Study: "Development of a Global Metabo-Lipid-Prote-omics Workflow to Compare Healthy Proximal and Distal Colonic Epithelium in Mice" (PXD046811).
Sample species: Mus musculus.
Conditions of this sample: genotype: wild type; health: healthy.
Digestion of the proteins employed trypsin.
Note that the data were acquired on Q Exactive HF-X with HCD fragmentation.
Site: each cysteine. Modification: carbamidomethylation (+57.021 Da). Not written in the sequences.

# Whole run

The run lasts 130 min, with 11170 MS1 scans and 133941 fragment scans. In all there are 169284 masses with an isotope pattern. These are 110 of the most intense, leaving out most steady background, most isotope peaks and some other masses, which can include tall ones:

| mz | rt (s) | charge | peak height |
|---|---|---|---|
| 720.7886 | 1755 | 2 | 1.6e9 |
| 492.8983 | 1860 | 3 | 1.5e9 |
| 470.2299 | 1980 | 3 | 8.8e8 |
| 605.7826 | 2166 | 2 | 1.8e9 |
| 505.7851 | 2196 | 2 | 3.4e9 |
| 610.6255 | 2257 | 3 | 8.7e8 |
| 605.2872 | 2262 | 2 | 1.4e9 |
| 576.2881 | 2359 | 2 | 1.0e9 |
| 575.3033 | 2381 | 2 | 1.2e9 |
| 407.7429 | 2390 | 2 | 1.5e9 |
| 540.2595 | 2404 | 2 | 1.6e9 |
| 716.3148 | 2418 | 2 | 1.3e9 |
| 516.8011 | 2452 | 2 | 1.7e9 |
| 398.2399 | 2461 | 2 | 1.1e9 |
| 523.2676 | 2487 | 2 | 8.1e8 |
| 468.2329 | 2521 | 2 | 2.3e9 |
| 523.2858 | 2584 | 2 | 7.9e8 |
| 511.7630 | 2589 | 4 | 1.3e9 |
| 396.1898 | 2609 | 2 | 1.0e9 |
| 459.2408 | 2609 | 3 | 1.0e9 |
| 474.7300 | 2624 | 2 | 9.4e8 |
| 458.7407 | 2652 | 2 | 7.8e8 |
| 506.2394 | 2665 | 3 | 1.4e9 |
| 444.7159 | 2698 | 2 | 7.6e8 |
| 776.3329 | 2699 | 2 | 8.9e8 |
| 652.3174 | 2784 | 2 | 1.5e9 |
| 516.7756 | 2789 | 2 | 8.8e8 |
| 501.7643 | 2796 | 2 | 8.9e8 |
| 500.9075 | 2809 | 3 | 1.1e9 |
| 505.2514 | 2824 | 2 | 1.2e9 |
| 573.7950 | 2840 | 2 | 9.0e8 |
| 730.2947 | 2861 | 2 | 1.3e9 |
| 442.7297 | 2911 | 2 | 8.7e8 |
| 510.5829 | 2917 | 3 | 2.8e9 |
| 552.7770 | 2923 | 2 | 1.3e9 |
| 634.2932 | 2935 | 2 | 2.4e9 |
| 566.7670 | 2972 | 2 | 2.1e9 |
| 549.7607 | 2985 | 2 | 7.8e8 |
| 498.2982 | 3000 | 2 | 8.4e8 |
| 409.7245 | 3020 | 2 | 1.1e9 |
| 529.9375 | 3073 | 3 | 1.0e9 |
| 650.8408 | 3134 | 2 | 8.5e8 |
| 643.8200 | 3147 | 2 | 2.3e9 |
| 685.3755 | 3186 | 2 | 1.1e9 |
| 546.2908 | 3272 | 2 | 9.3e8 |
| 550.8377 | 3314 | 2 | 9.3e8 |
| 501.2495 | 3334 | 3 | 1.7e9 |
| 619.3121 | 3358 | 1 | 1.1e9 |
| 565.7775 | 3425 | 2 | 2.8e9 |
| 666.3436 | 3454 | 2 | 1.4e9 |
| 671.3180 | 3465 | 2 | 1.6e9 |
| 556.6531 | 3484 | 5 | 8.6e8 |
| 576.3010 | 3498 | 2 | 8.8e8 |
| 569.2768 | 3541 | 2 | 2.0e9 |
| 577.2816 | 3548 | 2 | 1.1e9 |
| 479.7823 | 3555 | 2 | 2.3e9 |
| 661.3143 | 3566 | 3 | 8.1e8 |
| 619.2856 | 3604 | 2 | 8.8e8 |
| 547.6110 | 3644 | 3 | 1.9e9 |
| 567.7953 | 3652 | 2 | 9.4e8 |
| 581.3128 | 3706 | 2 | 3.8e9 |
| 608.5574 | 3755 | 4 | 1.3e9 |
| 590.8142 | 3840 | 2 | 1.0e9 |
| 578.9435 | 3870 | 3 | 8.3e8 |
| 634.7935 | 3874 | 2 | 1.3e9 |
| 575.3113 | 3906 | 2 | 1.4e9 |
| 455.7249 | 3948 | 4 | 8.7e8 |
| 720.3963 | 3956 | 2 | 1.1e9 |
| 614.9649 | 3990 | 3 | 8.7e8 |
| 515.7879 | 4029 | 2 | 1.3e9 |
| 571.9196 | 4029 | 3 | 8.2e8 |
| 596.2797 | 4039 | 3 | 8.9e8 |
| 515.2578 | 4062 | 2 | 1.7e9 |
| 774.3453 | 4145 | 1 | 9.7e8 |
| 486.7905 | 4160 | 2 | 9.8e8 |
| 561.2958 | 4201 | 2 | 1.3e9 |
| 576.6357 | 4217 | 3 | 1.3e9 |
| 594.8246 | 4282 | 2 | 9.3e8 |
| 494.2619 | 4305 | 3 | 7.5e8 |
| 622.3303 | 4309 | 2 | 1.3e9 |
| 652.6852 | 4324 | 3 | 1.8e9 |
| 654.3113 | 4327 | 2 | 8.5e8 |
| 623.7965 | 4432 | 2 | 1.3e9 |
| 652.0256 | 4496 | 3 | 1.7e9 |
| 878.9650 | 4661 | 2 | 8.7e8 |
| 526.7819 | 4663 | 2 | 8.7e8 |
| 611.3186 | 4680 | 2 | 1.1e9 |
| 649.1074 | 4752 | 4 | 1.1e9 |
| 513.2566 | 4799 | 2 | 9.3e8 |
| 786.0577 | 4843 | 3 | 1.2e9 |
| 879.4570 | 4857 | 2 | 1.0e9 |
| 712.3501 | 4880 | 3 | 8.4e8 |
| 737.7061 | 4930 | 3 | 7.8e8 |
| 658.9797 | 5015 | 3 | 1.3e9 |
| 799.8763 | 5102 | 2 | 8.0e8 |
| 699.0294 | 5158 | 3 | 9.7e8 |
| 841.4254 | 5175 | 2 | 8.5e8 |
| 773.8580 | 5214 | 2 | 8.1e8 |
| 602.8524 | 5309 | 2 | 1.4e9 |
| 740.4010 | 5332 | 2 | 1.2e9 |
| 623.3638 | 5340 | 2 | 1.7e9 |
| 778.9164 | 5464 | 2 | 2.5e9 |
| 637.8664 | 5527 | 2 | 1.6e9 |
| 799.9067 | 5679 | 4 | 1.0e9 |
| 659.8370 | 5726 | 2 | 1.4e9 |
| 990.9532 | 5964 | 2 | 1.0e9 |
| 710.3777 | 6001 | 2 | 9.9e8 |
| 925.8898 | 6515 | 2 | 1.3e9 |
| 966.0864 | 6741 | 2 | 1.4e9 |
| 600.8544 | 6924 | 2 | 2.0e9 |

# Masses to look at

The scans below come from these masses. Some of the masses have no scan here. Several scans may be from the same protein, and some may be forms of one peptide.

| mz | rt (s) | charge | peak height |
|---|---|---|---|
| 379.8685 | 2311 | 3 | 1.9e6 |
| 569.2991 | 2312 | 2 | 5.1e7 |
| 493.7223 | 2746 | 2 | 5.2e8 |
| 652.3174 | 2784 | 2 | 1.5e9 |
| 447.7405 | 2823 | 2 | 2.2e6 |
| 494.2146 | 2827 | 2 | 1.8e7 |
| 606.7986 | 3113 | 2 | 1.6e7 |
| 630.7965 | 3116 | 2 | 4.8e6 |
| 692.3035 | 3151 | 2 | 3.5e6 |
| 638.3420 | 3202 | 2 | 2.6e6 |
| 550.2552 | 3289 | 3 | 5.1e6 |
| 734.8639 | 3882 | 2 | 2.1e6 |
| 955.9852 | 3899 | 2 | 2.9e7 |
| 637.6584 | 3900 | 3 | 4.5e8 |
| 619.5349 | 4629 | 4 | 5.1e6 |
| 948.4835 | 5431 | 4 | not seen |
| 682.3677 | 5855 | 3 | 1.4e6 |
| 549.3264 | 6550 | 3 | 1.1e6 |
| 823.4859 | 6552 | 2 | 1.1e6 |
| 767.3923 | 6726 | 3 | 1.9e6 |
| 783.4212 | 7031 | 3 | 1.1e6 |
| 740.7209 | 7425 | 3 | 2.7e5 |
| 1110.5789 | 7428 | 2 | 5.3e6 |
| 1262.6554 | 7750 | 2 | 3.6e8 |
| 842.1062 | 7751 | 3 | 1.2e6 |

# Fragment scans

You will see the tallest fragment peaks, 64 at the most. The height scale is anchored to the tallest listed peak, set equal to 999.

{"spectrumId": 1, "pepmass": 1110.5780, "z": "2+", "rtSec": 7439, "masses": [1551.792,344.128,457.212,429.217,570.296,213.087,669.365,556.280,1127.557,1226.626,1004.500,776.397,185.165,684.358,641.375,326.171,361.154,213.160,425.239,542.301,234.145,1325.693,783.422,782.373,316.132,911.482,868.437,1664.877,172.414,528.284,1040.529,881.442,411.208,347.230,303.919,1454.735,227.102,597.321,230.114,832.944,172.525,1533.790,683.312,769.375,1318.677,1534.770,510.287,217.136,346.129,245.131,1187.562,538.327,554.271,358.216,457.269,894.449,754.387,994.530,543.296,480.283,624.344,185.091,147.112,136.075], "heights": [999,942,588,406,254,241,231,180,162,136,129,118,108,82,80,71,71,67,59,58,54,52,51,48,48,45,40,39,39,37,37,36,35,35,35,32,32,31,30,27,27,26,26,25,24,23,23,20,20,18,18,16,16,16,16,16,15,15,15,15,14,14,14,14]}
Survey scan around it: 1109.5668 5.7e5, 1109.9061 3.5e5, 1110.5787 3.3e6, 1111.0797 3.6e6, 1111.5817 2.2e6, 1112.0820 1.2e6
Annotated peaks:
147.112,y1
234.145,y2
347.230,y3
510.287,y4
597.321,y5
684.358,y6
783.422,y7
911.482,y8
1040.529,y9
1127.557,y10
1226.626,y11
1325.693,y12
1454.735,y13
1551.792,y14
776.397,y14²⁺
1664.877,y15
832.944,y15²⁺
1004.500,y18²⁺
213.160,b2
425.239,b4
556.280,b5
669.365,b6
994.530,b9
894.449,y8-NH3
1533.790,y14-H2O
1534.770,y14-NH3
185.165,a2
528.284,a5
185.091,internal-PD-CO
213.087,internal-PD
217.136,internal-MI-CO
227.102,internal-PE
245.131,internal-MI
326.171,internal-PEV
344.128,internal-PDM
457.212,internal-PDMI
136.075,imm Y
ID: LVPDMIPEVVSEQVSSYLSK (prob. 0.99)
Protein: Cytosolic non-specific dipeptidase (Cndp2, Q9D1A2)

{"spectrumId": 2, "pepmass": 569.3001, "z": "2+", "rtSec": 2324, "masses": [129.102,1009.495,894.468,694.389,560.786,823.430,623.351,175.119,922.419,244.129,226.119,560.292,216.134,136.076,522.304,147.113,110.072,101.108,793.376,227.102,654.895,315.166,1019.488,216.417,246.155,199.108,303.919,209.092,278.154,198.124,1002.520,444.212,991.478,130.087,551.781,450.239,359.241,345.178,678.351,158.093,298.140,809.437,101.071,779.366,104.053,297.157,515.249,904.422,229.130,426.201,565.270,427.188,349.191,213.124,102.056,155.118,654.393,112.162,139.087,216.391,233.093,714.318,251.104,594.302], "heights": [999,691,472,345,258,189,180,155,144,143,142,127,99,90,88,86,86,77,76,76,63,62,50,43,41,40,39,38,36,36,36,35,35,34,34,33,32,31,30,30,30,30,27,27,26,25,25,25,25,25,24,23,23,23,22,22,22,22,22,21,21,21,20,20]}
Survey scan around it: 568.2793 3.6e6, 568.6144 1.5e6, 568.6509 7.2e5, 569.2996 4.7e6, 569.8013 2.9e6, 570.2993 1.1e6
Annotated peaks:
175.119,y1
246.155,y2
359.241,y3
522.304,y4
623.351,y5
694.389,y6
823.430,y7
894.468,y8
1009.495,y9
244.129,b2
315.166,b3
444.212,b4
515.249,b5
158.093,y1-NH3
229.130,y2-NH3
991.478,y9-H2O
226.119,b2-H2O
227.102,b2-NH3
297.157,b3-H2O
298.140,b3-NH3
426.201,b4-H2O
101.108,a1
216.134,a2
560.292,parent-H2O²⁺
560.786,parent-NH3²⁺
102.056,imm E
136.076,imm Y
ID: KDAEATYLAR (prob. 0.99)
Protein: Keratin, type I cytoskeletal 19 (Krt19, P19001) (or a close relative)

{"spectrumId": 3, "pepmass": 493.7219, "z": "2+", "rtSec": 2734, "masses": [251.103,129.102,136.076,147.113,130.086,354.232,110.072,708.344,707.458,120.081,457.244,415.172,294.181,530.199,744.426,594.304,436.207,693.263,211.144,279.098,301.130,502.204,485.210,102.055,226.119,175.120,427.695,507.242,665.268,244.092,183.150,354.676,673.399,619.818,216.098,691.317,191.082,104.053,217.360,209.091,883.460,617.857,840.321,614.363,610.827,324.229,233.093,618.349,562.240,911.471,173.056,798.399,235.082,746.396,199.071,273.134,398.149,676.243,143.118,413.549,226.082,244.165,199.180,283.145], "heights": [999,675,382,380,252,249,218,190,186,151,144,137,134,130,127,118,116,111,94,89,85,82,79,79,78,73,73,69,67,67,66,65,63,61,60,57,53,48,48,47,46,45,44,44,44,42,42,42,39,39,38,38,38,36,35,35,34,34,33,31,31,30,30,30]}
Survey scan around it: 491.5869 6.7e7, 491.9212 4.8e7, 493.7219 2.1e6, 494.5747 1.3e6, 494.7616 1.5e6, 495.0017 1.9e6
Annotated peaks:
147.113,y1
294.181,y2
457.244,y3
594.304,y4
708.344,y5
354.676,y5²⁺
436.207,y6²⁺
279.098,b2
530.199,b4
693.263,b5
129.102,y1-H2O
130.086,y1-NH3
691.317,y5-NH3
427.695,y6-NH3²⁺
251.103,a2
502.204,a4
665.268,a5
485.210,parent-NH3²⁺
273.134,internal-HY-CO
301.130,internal-HY
415.172,internal-YNH
562.240,internal-NHYF
110.072,imm H
120.081,imm F
136.076,imm Y
ID: DYNHYFK (prob. 0.99)
Protein: Keratin, type I cytoskeletal 19 (Krt19, P19001) (or a close relative)

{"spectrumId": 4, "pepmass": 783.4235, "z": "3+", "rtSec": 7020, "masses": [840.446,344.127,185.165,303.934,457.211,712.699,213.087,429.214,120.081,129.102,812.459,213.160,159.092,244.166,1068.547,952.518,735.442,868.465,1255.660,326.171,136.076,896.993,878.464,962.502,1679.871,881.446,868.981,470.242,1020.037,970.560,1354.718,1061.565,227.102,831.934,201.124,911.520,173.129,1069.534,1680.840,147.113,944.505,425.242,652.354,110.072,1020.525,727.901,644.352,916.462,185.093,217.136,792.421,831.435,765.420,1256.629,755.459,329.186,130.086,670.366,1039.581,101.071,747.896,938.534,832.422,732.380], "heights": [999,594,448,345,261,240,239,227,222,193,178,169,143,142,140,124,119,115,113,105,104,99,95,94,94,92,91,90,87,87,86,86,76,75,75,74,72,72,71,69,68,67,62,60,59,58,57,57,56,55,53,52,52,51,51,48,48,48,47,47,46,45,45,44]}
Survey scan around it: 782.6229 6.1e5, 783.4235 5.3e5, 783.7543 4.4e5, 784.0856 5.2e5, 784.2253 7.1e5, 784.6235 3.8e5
Relative to scan 1, the neutral mass is about 128.11 Da heavier. Shared peaks include scan 1's b2, b4 and y1. Shifted by that mass: that scan's y6 to 812.459 (y7 here), y7 to 911.520 (y8 here), y8 to 1039.581 (y9 here), y10 to 1255.660 (y11 here), y11 to 1354.718 (y12 here).
Annotated peaks:
147.113,y1
812.459,y7
911.520,y8
1039.581,y9
1255.660,y11
1354.718,y12
1679.871,y15
840.446,y15²⁺
896.993,y16²⁺
962.502,y17²⁺
1020.037,y18²⁺
1068.547,y19²⁺
712.699,y19³⁺
213.160,b2
425.242,b4
129.102,y1-H2O
130.086,y1-NH3
831.435,y15-H2O²⁺
831.934,y15-NH3²⁺
185.165,a2
326.171,internal-PEV
344.127,internal-PDM
457.211,internal-PDMI
101.071,imm Q
136.076,imm Y
ID: LVPDMIPEVVSEQVSSYLSKK (prob. 0.99)
Protein: Cytosolic non-specific dipeptidase (Cndp2, Q9D1A2)

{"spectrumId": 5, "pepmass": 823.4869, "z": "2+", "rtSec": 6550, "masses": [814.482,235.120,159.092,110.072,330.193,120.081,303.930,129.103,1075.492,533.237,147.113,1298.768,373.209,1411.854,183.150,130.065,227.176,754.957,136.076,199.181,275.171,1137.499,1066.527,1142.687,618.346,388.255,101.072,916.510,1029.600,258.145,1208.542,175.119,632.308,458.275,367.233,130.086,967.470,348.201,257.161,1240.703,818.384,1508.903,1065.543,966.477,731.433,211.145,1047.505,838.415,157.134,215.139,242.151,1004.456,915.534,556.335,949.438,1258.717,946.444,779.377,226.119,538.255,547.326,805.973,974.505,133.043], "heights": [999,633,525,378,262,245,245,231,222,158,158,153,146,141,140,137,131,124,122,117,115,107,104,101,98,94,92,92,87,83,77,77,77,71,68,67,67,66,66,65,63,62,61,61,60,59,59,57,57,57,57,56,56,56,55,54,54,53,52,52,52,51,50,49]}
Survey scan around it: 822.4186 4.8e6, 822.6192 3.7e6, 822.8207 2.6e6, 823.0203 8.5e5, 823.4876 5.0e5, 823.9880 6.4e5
Annotated peaks:
147.113,y1
275.171,y2
388.255,y3
618.346,y5
731.433,y6
916.510,y8
1029.600,y9
1142.687,y10
1298.768,y12
1411.854,y13
1508.903,y14
754.957,y14²⁺
235.120,b2
348.201,b3
915.534,b9
458.275,b9²⁺
1258.717,b12
129.103,y1-H2O
130.086,y1-NH3
257.161,y2-H2O
258.145,y2-NH3
330.193,b3-H2O
556.335,b11-H2O²⁺
1240.703,b12-H2O
814.482,parent-H2O²⁺
183.150,internal-PI-CO
199.181,internal-LL-CO
211.145,internal-PI
215.139,internal-IT
227.176,internal-LL
367.233,internal-PIGV
101.072,imm Q
110.072,imm H
ID: HPIGVLLNAITELQK (prob. 0.99)
Protein: Protein MEMO1 (Memo1, Q91VH6)
Probable co-eluting peptide: LAGPQLVQMFIGDGAK [z=2] - b3 242.151, y8 838.415, y9 966.477, y10 1065.543

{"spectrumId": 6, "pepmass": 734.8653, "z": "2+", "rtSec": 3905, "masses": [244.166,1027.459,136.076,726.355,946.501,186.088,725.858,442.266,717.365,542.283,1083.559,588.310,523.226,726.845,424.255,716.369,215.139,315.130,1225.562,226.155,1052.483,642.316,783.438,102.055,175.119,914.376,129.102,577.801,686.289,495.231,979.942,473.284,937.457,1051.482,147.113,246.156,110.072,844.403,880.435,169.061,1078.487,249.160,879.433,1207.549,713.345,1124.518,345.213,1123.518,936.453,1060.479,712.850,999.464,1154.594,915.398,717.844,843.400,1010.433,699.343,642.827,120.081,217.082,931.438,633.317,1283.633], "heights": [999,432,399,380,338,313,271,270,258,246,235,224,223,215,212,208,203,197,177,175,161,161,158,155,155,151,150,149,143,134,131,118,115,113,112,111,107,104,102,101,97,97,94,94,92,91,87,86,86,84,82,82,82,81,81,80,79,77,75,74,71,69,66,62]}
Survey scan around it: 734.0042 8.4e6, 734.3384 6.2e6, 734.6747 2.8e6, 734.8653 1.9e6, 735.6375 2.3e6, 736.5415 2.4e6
Annotated peaks:
147.113,y1
244.166,y2
345.213,y3
442.266,y4
783.438,y7
946.501,y8
1083.559,y9
542.283,y9²⁺
1154.594,y10
577.801,y10²⁺
1283.633,y11
186.088,b2
315.130,b3
523.226,b5
686.289,b6
914.376,b8
1027.459,b9
1124.518,b10
1225.562,b11
129.102,y1-H2O
226.155,y2-H2O
424.255,y4-H2O
633.317,y11-H2O²⁺
169.061,b2-NH3
1010.433,b9-NH3
1207.549,b11-H2O
495.231,a5
999.464,a9
725.858,parent-H2O²⁺
726.355,parent-NH3²⁺
102.055,imm E
110.072,imm H
136.076,imm Y
ID: GQEAHYNNLPTPK (prob. 0.99)
Protein: Keratin, type I cytoskeletal 19 (Krt19, P19001) (or a close relative)

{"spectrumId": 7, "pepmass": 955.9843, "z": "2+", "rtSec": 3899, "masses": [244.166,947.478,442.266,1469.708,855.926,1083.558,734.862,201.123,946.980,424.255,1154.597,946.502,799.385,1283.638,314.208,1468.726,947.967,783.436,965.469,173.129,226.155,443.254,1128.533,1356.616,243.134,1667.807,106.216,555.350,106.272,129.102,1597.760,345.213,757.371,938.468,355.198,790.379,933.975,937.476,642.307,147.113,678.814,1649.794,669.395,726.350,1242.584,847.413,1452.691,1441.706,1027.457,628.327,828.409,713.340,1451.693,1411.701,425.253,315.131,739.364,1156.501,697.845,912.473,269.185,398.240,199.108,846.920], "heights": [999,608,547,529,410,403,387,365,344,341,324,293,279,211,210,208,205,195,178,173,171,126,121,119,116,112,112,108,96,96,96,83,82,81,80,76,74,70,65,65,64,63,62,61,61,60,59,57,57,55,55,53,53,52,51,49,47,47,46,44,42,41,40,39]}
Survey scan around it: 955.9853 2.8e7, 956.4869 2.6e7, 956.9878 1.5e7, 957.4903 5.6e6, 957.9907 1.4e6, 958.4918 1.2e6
Compared with scan 6, this peptide measures about 442.24 Da heavier. Shared peaks include that scan's y2, y3, y4, y7, y8, y9, y10 and y11. Shifted by that mass: scan 6's b2 to 628.327 (b6 here), b3 to 757.371 (b7 here), b5 to 965.469 (b9 here), b6 to 1128.533 (b10 here), b8 to 1356.616 (b12 here).
Annotated peaks:
147.113,y1
244.166,y2
345.213,y3
442.266,y4
555.350,y5
669.395,y6
783.436,y7
946.502,y8
1083.558,y9
1154.597,y10
1283.638,y11
1411.701,y12
1468.726,y13
734.862,y13²⁺
1597.760,y14
799.385,y14²⁺
855.926,y15²⁺
912.473,y16²⁺
201.123,b2
314.208,b3
443.254,b4
628.327,b6
757.371,b7
828.409,b8
965.469,b9
1128.533,b10
1242.584,b11
1356.616,b12
678.814,b12²⁺
1469.708,b13
1667.807,b15
129.102,y1-H2O
226.155,y2-H2O
424.255,y4-H2O
697.845,y12-NH3²⁺
790.379,y14-H2O²⁺
846.920,y15-H2O²⁺
847.413,y15-NH3²⁺
739.364,b7-H2O
1451.693,b13-H2O
726.350,b13-H2O²⁺
1649.794,b15-H2O
173.129,a2
937.476,a9
1441.706,a13
946.980,parent-H2O²⁺
947.478,parent-NH3²⁺
199.108,internal-PT
243.134,internal-LE
315.131,internal-EGQ
1452.691,b13-H2O isotope
ID: SLLEGQEAHYNNLPTPK (prob. 0.99)
Protein: Keratin, type I cytoskeletal 19 (Krt19, P19001) (or a close relative)

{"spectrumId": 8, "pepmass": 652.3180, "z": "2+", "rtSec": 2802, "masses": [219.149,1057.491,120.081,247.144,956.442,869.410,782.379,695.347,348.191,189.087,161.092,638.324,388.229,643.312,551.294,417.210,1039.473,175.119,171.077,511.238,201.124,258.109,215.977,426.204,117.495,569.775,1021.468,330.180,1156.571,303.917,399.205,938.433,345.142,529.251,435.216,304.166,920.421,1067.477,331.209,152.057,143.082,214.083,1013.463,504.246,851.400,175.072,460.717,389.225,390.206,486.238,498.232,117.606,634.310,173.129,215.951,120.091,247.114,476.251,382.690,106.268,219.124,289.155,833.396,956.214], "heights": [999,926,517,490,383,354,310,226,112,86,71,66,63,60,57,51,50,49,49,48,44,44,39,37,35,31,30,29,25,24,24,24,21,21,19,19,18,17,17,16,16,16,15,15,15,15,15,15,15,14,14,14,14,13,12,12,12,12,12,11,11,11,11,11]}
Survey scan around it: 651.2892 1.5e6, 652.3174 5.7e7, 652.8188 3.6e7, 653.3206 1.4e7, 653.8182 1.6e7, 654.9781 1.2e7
Annotated peaks:
175.119,y1
331.209,y3
388.229,y4
551.294,y5
638.324,y6
695.347,y7
782.379,y8
869.410,y9
956.442,y10
1057.491,y11
529.251,y11²⁺
247.144,b2
348.191,b3
382.690,y8-H2O²⁺
851.400,y9-H2O
426.204,y9-H2O²⁺
938.433,y10-H2O
1039.473,y11-H2O
569.775,y12-H2O²⁺
330.180,b3-H2O
417.210,b4-H2O
504.246,b5-H2O
219.149,a2
643.312,parent-H2O²⁺
161.092,internal-TS-CO
171.077,internal-TS-H2O
173.129,internal-VT-CO
175.072,internal-SS
189.087,internal-TS
201.124,internal-VT
120.081,imm F
ID: FVTSSSGSYGGVR (prob. 0.99)
Protein: Keratin, type I cytoskeletal 19 (Krt19, P19001) (or a close relative)

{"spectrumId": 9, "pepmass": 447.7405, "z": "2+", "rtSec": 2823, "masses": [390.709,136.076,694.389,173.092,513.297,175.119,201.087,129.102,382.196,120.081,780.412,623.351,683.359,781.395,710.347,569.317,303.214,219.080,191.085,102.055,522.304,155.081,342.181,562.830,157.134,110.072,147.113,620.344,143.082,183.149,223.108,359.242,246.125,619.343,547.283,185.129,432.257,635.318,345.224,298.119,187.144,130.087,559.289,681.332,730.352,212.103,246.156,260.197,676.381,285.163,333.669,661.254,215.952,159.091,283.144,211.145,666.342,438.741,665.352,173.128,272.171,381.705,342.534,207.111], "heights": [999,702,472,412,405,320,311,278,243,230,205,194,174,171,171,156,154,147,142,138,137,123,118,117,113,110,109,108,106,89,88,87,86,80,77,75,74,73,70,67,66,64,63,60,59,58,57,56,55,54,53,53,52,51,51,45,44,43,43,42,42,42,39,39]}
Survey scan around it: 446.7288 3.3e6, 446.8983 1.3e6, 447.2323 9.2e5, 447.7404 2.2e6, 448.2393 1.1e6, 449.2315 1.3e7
Against scan 2, this peptide measures about 243.12 Da lighter. Recurring here: scan 2's y1, y2, y3, y4, y5 and y6. Shifted by that mass: scan 2's b4 to 201.087 (b2 here).
Annotated peaks:
175.119,y1
246.156,y2
359.242,y3
522.304,y4
623.351,y5
694.389,y6
201.087,b2
676.381,y6-H2O
173.092,a2
102.055,imm E
136.076,imm Y
ID: AEATYLAR (prob. 0.99)
Protein: Keratin, type I cytoskeletal 19 (Krt19, P19001) (or a close relative)

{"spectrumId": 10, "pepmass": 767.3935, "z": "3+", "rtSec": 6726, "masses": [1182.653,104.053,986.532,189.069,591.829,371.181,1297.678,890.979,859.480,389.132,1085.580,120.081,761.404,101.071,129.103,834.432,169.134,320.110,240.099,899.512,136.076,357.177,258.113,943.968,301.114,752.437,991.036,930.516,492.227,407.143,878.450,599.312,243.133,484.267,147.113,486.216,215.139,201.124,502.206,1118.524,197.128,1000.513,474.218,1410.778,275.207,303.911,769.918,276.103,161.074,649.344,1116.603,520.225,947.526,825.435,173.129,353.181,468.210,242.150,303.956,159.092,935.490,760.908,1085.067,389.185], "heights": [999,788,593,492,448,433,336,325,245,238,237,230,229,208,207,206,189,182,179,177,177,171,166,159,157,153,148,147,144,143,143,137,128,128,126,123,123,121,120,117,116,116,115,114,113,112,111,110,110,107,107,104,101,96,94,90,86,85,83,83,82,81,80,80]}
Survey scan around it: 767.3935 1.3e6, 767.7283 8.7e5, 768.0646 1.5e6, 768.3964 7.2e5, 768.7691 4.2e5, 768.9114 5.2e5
Annotated peaks:
147.113,y1
275.207,y2
752.437,y6
986.532,y8
1182.653,y10
591.829,y10²⁺
1297.678,y11
649.344,y11²⁺
1410.778,y12
769.918,y13²⁺
834.432,y14²⁺
890.979,y15²⁺
947.526,y16²⁺
991.036,y17²⁺
1085.067,y19²⁺
189.069,b2
320.110,b3
407.143,b4
520.225,b5
1118.524,b10
129.103,y1-H2O
760.908,y13-H2O²⁺
825.435,y14-H2O²⁺
389.132,b4-H2O
161.074,a2
169.134,internal-PV-CO
173.129,internal-SI-CO
197.128,internal-PV
201.124,internal-SI
215.139,internal-IE-CO
242.150,internal-QL
243.133,internal-IE
276.103,internal-GMS
357.177,internal-QLD
389.185,internal-GMSI
101.071,imm Q
104.053,imm M
120.081,imm F
136.076,imm Y
ID: MGMSIIEQLDPVSFSNYLKK (prob. 0.99)
Protein: Protein MEMO1 (Memo1, Q91VH6)

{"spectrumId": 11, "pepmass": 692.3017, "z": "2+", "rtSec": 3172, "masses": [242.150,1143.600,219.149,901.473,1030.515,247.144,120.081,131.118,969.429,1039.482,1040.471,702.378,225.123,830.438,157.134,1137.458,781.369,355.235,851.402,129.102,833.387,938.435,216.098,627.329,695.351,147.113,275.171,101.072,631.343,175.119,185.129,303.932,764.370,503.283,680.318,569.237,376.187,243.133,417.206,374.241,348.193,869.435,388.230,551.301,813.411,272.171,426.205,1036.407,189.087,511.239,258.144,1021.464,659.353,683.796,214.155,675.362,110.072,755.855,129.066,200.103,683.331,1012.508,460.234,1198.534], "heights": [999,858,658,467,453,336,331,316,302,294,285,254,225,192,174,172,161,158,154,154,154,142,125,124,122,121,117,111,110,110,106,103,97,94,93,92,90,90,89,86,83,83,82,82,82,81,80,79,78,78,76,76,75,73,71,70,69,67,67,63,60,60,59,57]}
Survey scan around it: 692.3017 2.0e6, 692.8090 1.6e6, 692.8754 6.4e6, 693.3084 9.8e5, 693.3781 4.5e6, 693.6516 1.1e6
Against scan 8, this peptide measures about 79.97 Da heavier. Recurring here: that scan's b2, b3, y1, y4, y5 and y7. Shifted by that mass, divided by the ion's charge: that scan's y10 to 1036.407, y11 to 1137.458, y11²⁺ to 569.237.
Annotated peaks:
175.119,y1
388.230,y4
551.301,y5
695.351,y7
1036.407,y10
1137.458,y11
569.237,y11²⁺
247.144,b2
348.193,b3
764.370,y8-H3PO4
851.402,y9-H3PO4
426.205,y9-H3PO4²⁺
938.435,y10-H3PO4
1039.482,y11-H3PO4
417.206,b4-H2O
219.149,a2
683.796,parent-NH3²⁺
120.081,imm F
ID: FVTSSS[Phospho]GSYGGVR (prob. 0.85); else FVTSS[Phospho]SGSYGGVR (prob. 0.10)
These differ only in where the modification sits.
Protein: Keratin, type I cytoskeletal 19 (Krt19, P19001) (or a close relative)

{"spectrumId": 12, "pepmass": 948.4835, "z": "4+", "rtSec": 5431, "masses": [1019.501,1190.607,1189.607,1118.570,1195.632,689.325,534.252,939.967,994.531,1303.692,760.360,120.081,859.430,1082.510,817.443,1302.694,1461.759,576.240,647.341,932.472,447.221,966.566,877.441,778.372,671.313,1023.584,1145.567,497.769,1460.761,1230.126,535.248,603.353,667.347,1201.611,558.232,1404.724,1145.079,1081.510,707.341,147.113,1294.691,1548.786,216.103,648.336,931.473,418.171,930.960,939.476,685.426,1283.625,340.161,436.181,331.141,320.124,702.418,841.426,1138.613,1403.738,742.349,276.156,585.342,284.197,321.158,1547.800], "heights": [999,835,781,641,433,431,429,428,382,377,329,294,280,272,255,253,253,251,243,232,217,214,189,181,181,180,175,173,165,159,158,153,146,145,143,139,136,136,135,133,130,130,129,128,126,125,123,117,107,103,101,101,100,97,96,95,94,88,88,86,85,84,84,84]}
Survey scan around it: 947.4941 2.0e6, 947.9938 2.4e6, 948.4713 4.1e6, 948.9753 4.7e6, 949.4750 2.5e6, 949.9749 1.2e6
Annotated peaks:
147.113,y1
436.181,b5
707.341,b8
778.372,b9
877.441,b10
939.476,b20²⁺
1403.738,y12-H2O
1404.724,y12-NH3
331.141,b4-H2O
418.171,b5-H2O
576.240,b7-H2O
689.325,b8-H2O
760.360,b9-H2O
859.430,b10-H2O
930.960,b20-NH3²⁺
284.197,internal-LAV
120.081,imm F
ID: GGSFSGTLAVSDGLLSGNEKITM[Oxidation]QNLNDRLASYLDK picked at isotope +3 (prob. 0.55); else anything else (prob. 0.45)
Protein: Keratin, type I cytoskeletal 19 (Krt19, P19001) (or a close relative), if the peptide is right

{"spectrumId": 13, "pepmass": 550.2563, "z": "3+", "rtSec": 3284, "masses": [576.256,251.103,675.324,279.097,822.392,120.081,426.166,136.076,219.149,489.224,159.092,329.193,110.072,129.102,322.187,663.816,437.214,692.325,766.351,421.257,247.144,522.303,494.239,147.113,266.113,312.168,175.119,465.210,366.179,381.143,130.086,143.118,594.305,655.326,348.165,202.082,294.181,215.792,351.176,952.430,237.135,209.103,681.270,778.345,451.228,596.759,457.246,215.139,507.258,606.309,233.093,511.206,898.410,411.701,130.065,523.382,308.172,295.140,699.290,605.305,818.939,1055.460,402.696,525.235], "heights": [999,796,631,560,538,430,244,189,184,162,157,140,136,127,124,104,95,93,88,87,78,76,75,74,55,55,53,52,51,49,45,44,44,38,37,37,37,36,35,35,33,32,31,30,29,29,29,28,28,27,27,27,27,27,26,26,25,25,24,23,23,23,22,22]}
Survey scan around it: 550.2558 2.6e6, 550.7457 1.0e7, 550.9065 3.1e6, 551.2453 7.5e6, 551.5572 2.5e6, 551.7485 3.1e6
Against scan 3, this peptide measures about 662.32 Da heavier. Recurring here: that scan's y1, y2, y3 and y4.
Annotated peaks:
147.113,y1
294.181,y2
457.246,y3
594.305,y4
663.816,y10²⁺
692.325,y11²⁺
494.239,y12³⁺
266.113,b3
778.345,b8
1055.460,b10
596.759,b11²⁺
129.102,y1-H2O
130.086,y1-NH3
110.072,imm H
120.081,imm F
136.076,imm Y
ID: [Gln->pyro-Glu]-QGPGPSRDYNHYFK (prob. 0.99)
Protein: Keratin, type I cytoskeletal 19 (Krt19, P19001) (or a close relative)
Probable co-eluting peptide: DYFVSCPGR [z=2] - y1 175.119, b2 279.097, y3 329.193, b3 426.166, y4 489.224, b4 525.235, y5 576.256, y6 675.324, y7 822.392

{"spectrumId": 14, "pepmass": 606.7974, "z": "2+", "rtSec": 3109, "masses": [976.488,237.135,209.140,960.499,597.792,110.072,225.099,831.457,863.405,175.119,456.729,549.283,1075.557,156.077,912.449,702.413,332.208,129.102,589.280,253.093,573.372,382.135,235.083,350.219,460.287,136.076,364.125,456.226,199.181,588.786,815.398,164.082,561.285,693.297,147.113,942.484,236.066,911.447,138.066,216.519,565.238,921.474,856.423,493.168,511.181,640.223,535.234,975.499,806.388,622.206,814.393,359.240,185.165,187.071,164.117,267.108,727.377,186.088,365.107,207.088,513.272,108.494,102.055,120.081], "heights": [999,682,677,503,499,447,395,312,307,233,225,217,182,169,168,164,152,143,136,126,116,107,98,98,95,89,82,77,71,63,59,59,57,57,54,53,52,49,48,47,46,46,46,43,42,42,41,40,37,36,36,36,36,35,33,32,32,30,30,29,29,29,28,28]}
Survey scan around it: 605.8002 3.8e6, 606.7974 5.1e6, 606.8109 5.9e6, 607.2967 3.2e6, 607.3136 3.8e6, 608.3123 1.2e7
Annotated peaks:
175.119,y1
359.240,y3
460.287,y4
573.372,y5
702.413,y6
831.457,y7
960.499,y8
549.283,y9²⁺
253.093,b2
382.135,b3
511.181,b4
640.223,b5
942.484,y8-H2O
235.083,b2-H2O
236.066,b2-NH3
364.125,b3-H2O
365.107,b3-NH3
493.168,b4-H2O
622.206,b5-H2O
225.099,a2
597.792,parent-H2O²⁺
267.108,internal-HE
102.055,imm E
110.072,imm H
ID: N[Deamidated]HEEEITALR (prob. 0.99)
Protein: Keratin, type I cytoskeletal 19 (Krt19, P19001) (or a close relative)

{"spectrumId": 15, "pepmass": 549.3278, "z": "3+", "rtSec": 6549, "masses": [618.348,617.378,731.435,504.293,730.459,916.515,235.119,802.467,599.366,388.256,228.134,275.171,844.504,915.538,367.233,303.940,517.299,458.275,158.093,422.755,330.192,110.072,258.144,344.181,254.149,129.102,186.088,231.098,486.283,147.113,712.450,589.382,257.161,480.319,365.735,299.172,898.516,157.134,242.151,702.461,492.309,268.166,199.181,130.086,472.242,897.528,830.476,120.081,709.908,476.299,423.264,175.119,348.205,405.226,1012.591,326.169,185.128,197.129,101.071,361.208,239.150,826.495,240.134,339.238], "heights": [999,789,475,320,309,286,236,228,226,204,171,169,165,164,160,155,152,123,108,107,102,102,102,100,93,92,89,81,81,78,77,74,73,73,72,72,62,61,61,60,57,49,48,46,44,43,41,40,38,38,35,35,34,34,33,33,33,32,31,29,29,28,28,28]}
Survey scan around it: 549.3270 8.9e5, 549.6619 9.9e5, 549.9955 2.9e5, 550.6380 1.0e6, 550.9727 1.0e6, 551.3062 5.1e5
Same neutral mass as scan 5, in a different charge state and at about the same time. Recurring here: that scan's b9, b9²⁺, y1, y2, y3, y5, y6 and y8.
Annotated peaks:
147.113,y1
275.171,y2
388.256,y3
517.299,y4
618.348,y5
731.435,y6
802.467,y7
916.515,y8
235.119,b2
348.205,b3
405.226,b4
504.293,b5
617.378,b6
730.459,b7
365.735,b7²⁺
844.504,b8
422.755,b8²⁺
915.538,b9
458.275,b9²⁺
129.102,y1-H2O
130.086,y1-NH3
257.161,y2-H2O
258.144,y2-NH3
330.192,b3-H2O
486.283,b5-H2O
599.366,b6-H2O
712.450,b7-H2O
826.495,b8-H2O
897.528,b9-H2O
898.516,b9-NH3
476.299,a5
589.382,a6
157.134,internal-AI-CO
158.093,internal-NA-CO
185.128,internal-AI
186.088,internal-NA
228.134,internal-LN
231.098,internal-TE
242.151,internal-LQ
268.166,internal-PIG
299.172,internal-LNA
326.169,internal-ITE-H2O
344.181,internal-ITE
367.233,internal-PIGV
472.242,internal-TELQ
480.319,internal-PIGVL
101.071,imm Q
110.072,imm H
ID: HPIGVLLNAITELQK (prob. 0.99)
Protein: Protein MEMO1 (Memo1, Q91VH6)

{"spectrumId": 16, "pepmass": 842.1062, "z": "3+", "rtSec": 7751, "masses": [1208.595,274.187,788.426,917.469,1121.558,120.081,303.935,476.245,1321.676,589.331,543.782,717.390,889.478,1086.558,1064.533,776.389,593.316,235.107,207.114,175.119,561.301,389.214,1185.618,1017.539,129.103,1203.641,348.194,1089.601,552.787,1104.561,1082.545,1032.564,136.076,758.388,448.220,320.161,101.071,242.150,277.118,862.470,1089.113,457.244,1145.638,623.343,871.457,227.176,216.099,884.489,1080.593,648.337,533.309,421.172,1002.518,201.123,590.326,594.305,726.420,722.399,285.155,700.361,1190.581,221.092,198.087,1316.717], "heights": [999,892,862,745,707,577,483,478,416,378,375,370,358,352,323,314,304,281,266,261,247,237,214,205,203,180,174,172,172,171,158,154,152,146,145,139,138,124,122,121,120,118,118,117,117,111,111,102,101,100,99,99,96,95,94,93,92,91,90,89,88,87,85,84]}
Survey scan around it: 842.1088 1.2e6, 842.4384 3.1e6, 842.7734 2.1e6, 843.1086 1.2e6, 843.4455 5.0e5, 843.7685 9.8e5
Annotated peaks:
175.119,y1
274.187,y2
389.214,y3
476.245,y4
589.331,y5
717.390,y6
788.426,y7
917.469,y8
1064.533,y9
1121.558,y10
1208.595,y11
1321.676,y12
221.092,b2
320.161,b3
448.220,b4
561.301,b5
648.337,b6
776.389,b7
889.478,b8
1017.539,b9
1104.561,b10
1203.641,b11
1316.717,b12
700.361,y6-NH3
1190.581,y11-H2O
758.388,b7-H2O
871.457,b8-H2O
1086.558,b10-H2O
1185.618,b11-H2O
533.309,a5
198.087,internal-SQ-H2O
201.123,internal-LS
216.099,internal-SQ
242.150,internal-QL
277.118,internal-FE
285.155,internal-GVQ
421.172,internal-SGFE
457.244,internal-QLSQ
101.071,imm Q
120.081,imm F
136.076,imm Y
ID: YGVQLSQIQSVISGFEAQLSDVR (prob. 0.99)
Protein: Keratin, type I cytoskeletal 19 (Krt19, P19001) (or a close relative)

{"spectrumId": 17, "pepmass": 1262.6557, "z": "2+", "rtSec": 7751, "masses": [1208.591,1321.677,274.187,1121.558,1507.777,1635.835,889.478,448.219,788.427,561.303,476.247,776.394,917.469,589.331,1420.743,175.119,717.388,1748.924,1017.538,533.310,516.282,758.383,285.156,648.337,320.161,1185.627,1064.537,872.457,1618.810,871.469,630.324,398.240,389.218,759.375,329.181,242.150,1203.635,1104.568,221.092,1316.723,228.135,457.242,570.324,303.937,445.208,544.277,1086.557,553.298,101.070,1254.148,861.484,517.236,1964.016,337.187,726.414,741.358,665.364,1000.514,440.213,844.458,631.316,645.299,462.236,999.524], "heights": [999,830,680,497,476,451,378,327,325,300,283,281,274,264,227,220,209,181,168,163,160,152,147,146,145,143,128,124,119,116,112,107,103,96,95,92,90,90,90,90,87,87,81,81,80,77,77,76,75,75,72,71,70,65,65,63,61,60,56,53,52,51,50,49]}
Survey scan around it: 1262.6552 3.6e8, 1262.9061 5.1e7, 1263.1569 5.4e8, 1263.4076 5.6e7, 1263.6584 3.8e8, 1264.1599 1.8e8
The same neutral mass as scan 16, in a different charge state and at about the same time. Recurring here: scan 16's y5, y6, y7, y8, y9, y10, y11 and y12.
Annotated peaks:
175.119,y1
274.187,y2
389.218,y3
476.247,y4
589.331,y5
717.388,y6
788.427,y7
917.469,y8
1064.537,y9
1121.558,y10
1208.591,y11
1321.677,y12
1420.743,y13
1507.777,y14
1635.835,y15
1748.924,y16
1964.016,y18
221.092,b2
320.161,b3
448.219,b4
561.303,b5
648.337,b6
776.394,b7
889.478,b8
1017.538,b9
1104.568,b10
1203.635,b11
1316.723,b12
1618.810,y15-NH3
544.277,b5-NH3
630.324,b6-H2O
758.383,b7-H2O
871.469,b8-H2O
872.457,b8-NH3
999.524,b9-H2O
1000.514,b9-NH3
1086.557,b10-H2O
1185.627,b11-H2O
533.310,a5
861.484,a8
1254.148,parent-NH3²⁺
228.135,internal-VQ
242.150,internal-QL
285.156,internal-GVQ
329.181,internal-QLS
398.240,internal-GVQL
457.242,internal-QLSQ
101.070,imm Q
ID: YGVQLSQIQSVISGFEAQLSDVR (prob. 0.98)
Protein: Keratin, type I cytoskeletal 19 (Krt19, P19001) (or a close relative)

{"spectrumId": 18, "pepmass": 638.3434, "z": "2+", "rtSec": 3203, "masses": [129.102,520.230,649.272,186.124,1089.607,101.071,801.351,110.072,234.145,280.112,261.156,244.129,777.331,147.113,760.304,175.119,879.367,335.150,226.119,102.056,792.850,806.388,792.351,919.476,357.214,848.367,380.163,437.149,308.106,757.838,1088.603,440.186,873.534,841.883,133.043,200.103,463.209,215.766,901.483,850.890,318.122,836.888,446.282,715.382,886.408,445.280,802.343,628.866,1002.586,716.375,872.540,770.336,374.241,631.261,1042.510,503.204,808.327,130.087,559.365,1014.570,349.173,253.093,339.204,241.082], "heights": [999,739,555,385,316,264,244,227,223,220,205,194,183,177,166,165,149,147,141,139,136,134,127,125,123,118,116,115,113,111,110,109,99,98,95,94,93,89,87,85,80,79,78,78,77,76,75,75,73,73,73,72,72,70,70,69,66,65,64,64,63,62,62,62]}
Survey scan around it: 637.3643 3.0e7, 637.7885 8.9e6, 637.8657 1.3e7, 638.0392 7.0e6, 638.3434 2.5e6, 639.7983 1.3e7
Annotated peaks:
147.113,y1
234.145,y2
349.173,y3
806.388,y8
919.476,y9
244.129,b2
357.214,b3
129.102,y1-H2O
130.087,y1-NH3
226.119,b2-H2O
339.204,b3-H2O
ID: DKILGATIDN[Deamidated]SK (prob. 0.90)
Protein: Keratin, type I cytoskeletal 19 (Krt19, P19001) (or a close relative)

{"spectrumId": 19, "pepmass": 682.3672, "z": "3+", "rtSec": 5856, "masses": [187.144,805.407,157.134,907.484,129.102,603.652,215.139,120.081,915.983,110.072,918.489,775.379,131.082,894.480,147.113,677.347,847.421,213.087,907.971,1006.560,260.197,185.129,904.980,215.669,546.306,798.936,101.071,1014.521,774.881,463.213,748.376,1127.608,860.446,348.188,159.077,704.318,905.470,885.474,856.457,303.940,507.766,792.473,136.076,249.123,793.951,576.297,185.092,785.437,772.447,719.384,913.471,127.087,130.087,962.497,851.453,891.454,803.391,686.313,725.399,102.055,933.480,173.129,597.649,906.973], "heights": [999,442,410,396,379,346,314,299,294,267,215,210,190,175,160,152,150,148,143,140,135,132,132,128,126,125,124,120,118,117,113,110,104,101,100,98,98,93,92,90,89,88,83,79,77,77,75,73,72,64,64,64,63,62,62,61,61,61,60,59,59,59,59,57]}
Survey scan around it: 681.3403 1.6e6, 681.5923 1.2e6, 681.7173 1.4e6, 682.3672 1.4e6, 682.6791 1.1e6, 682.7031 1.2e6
Annotated peaks:
147.113,y1
348.188,y3
463.213,y4
576.297,y5
677.347,y6
805.407,y8
918.489,y9
793.951,y14²⁺
851.453,y15²⁺
915.983,y16²⁺
215.139,b2
1014.521,b8
507.766,b8²⁺
1127.608,b9
129.102,y1-H2O
130.087,y1-NH3
785.437,y14-NH3²⁺
906.973,y16-H2O²⁺
187.144,a2
102.055,imm E
ID: TIEDLRDK[Carbamyl]ILGATIDNSK (prob. 0.85); else anything else (prob. 0.15)
Protein: Keratin, type I cytoskeletal 19 (Krt19, P19001) (or a close relative)

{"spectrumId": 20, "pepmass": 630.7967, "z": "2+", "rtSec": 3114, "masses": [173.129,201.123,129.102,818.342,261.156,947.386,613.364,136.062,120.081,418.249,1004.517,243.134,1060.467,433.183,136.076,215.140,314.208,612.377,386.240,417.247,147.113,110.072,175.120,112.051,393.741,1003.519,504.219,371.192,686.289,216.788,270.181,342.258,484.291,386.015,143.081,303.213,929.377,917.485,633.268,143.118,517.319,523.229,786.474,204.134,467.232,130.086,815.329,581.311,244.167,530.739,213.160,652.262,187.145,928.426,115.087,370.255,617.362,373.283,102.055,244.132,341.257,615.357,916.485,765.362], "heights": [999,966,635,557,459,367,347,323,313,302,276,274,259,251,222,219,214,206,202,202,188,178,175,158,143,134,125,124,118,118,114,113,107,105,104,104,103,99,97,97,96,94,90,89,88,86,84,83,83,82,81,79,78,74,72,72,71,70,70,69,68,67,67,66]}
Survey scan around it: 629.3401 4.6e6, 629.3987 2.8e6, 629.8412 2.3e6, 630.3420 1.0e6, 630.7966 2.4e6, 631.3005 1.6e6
Relative to scan 7, the neutral mass is about 650.38 Da lighter. The peaks in common include that scan's b2 and b3. Moved by the same mass: scan 7's y9 to 433.183 (y3 here), y10 to 504.219 (y4 here), y11 to 633.268 (y5 here), y13 to 818.342 (y7 here), y14 to 947.386 (y8 here).
Annotated peaks:
433.183,y3
504.219,y4
633.268,y5
818.342,y7
947.386,y8
1060.467,y9
530.739,y9²⁺
201.123,b2
314.208,b3
929.377,y8-H2O
173.129,a2
102.055,imm E
110.072,imm H
136.076,imm Y
ID: SLLEGQEAHYN (prob. 0.99)
Protein: Keratin, type I cytoskeletal 19 (Krt19, P19001) (or a close relative)

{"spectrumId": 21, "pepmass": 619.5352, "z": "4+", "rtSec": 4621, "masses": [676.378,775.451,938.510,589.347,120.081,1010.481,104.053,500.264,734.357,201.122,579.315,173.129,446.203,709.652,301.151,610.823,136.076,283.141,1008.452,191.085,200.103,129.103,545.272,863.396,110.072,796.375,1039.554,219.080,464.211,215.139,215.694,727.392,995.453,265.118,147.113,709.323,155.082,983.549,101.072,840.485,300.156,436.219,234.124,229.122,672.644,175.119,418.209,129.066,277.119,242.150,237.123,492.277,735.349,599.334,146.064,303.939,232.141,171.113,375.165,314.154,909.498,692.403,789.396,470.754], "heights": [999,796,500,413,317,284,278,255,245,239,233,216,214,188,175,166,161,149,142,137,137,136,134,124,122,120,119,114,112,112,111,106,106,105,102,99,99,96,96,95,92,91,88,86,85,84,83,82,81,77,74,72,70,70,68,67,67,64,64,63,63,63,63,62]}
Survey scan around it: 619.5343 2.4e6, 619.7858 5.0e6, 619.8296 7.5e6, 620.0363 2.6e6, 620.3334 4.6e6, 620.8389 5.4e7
Annotated peaks:
147.113,y1
579.315,y5
692.403,y6
545.272,y9²⁺
1008.452,y17²⁺
672.644,y17³⁺
219.080,b2
129.103,y1-H2O
201.122,y2-NH3
314.154,b3-H2O
191.085,a2
101.072,imm Q
104.053,imm M
110.072,imm H
136.076,imm Y
ID: MSLQTDEDEHSIEMHLPYTAK (prob. 0.90)
Protein: Protein MEMO1 (Memo1, Q91VH6)

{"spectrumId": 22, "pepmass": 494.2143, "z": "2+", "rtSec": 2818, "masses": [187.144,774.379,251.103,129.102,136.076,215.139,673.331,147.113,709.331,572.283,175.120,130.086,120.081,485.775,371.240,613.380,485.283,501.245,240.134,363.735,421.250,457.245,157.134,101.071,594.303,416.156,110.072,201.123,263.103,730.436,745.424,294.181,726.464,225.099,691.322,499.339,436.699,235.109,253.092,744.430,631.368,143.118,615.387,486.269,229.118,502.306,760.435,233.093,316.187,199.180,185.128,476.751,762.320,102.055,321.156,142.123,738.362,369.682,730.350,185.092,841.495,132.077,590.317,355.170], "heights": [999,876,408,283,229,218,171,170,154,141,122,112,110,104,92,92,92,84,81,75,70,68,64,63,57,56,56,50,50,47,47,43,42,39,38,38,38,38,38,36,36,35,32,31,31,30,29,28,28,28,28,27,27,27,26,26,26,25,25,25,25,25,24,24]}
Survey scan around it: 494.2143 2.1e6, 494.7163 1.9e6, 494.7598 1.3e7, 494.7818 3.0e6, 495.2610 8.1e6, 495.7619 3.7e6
Relative to scan 3, the neutral mass is about 0.98 Da heavier. Recurring here: scan 3's y1, y2, y3 and y4. Shifted by that mass, divided by the ion's charge: scan 3's y5 to 709.331, y5²⁺ to 355.170, y6²⁺ to 436.699.
Annotated peaks:
147.113,y1
294.181,y2
457.245,y3
594.303,y4
709.331,y5
355.170,y5²⁺
436.699,y6²⁺
129.102,y1-H2O
130.086,y1-NH3
251.103,a2
416.156,internal-YN[Deamidated]H
110.072,imm H
120.081,imm F
136.076,imm Y
ID: DYN[Deamidated]HYFK (prob. 0.95)
Protein: Keratin, type I cytoskeletal 19 (Krt19, P19001) (or a close relative)

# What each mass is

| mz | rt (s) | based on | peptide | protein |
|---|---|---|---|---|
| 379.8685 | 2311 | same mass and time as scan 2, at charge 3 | KDAEATYLAR | Krt19 (or a close relative) |
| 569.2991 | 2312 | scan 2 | KDAEATYLAR | Krt19 (or a close relative) |
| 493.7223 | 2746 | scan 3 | DYNHYFK | Krt19 (or a close relative) |
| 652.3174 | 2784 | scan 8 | FVTSSSGSYGGVR | Krt19 (or a close relative) |
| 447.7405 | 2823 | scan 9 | AEATYLAR | Krt19 (or a close relative) |
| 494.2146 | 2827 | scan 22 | DYN[Deamidated]HYFK | Krt19 (or a close relative) |
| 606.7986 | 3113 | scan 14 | N[Deamidated]HEEEITALR | Krt19 (or a close relative) |
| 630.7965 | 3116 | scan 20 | SLLEGQEAHYN | Krt19 (or a close relative) |
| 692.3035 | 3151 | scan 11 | FVTSSS[Phospho]GSYGGVR (site uncertain) | Krt19 (or a close relative) |
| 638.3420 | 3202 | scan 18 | DKILGATIDN[Deamidated]SK | Krt19 (or a close relative) |
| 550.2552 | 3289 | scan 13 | [Gln->pyro-Glu]-QGPGPSRDYNHYFK | Krt19 (or a close relative) |
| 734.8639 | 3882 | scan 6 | GQEAHYNNLPTPK | Krt19 (or a close relative) |
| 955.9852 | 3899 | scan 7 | SLLEGQEAHYNNLPTPK | Krt19 (or a close relative) |
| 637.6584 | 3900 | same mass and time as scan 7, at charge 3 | SLLEGQEAHYNNLPTPK | Krt19 (or a close relative) |
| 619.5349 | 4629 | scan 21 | MSLQTDEDEHSIEMHLPYTAK | Memo1 |
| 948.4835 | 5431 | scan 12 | GGSFSGTLAVSDGLLSGNEKITM[Oxidation]QNLNDRLASYLDK picked at isotope +3 (uncertain) | Krt19 (or a close relative), if the peptide is right |
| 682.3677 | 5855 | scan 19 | TIEDLRDK[Carbamyl]ILGATIDNSK | Krt19 (or a close relative) |
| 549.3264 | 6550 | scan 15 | HPIGVLLNAITELQK | Memo1 |
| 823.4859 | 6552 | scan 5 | HPIGVLLNAITELQK | Memo1 |
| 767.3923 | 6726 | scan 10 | MGMSIIEQLDPVSFSNYLKK | Memo1 |
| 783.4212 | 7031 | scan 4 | LVPDMIPEVVSEQVSSYLSKK | Cndp2 |
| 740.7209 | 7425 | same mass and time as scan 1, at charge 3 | LVPDMIPEVVSEQVSSYLSK | Cndp2 |
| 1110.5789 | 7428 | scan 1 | LVPDMIPEVVSEQVSSYLSK | Cndp2 |
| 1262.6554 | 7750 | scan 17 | YGVQLSQIQSVISGFEAQLSDVR | Krt19 (or a close relative) |
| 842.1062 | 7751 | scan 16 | YGVQLSQIQSVISGFEAQLSDVR | Krt19 (or a close relative) |

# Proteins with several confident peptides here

- Scans 1 and 4: 2 peptides of Cytosolic non-specific dipeptidase (Cndp2, Q9D1A2). These scans cover residues 344-364 of its 475 residues.
- Scans 2, 3, 6, 7, 8, 9, 11, 13, 14, 16, 17, 18, 19, 20 and 22: 12 peptides of Keratin, type I cytoskeletal 19 (Krt19, P19001). These scans cover residues 52-64, 122-153, 220-229, 268-277, 334-356 and 385-401 of its 403 residues. Scan 12 may belong here too.
- Scans 5, 10, 15 and 21: 3 peptides of Protein MEMO1 (Memo1, Q91VH6). These scans cover residues 122-142, 219-238 and 247-261 of its 297 residues.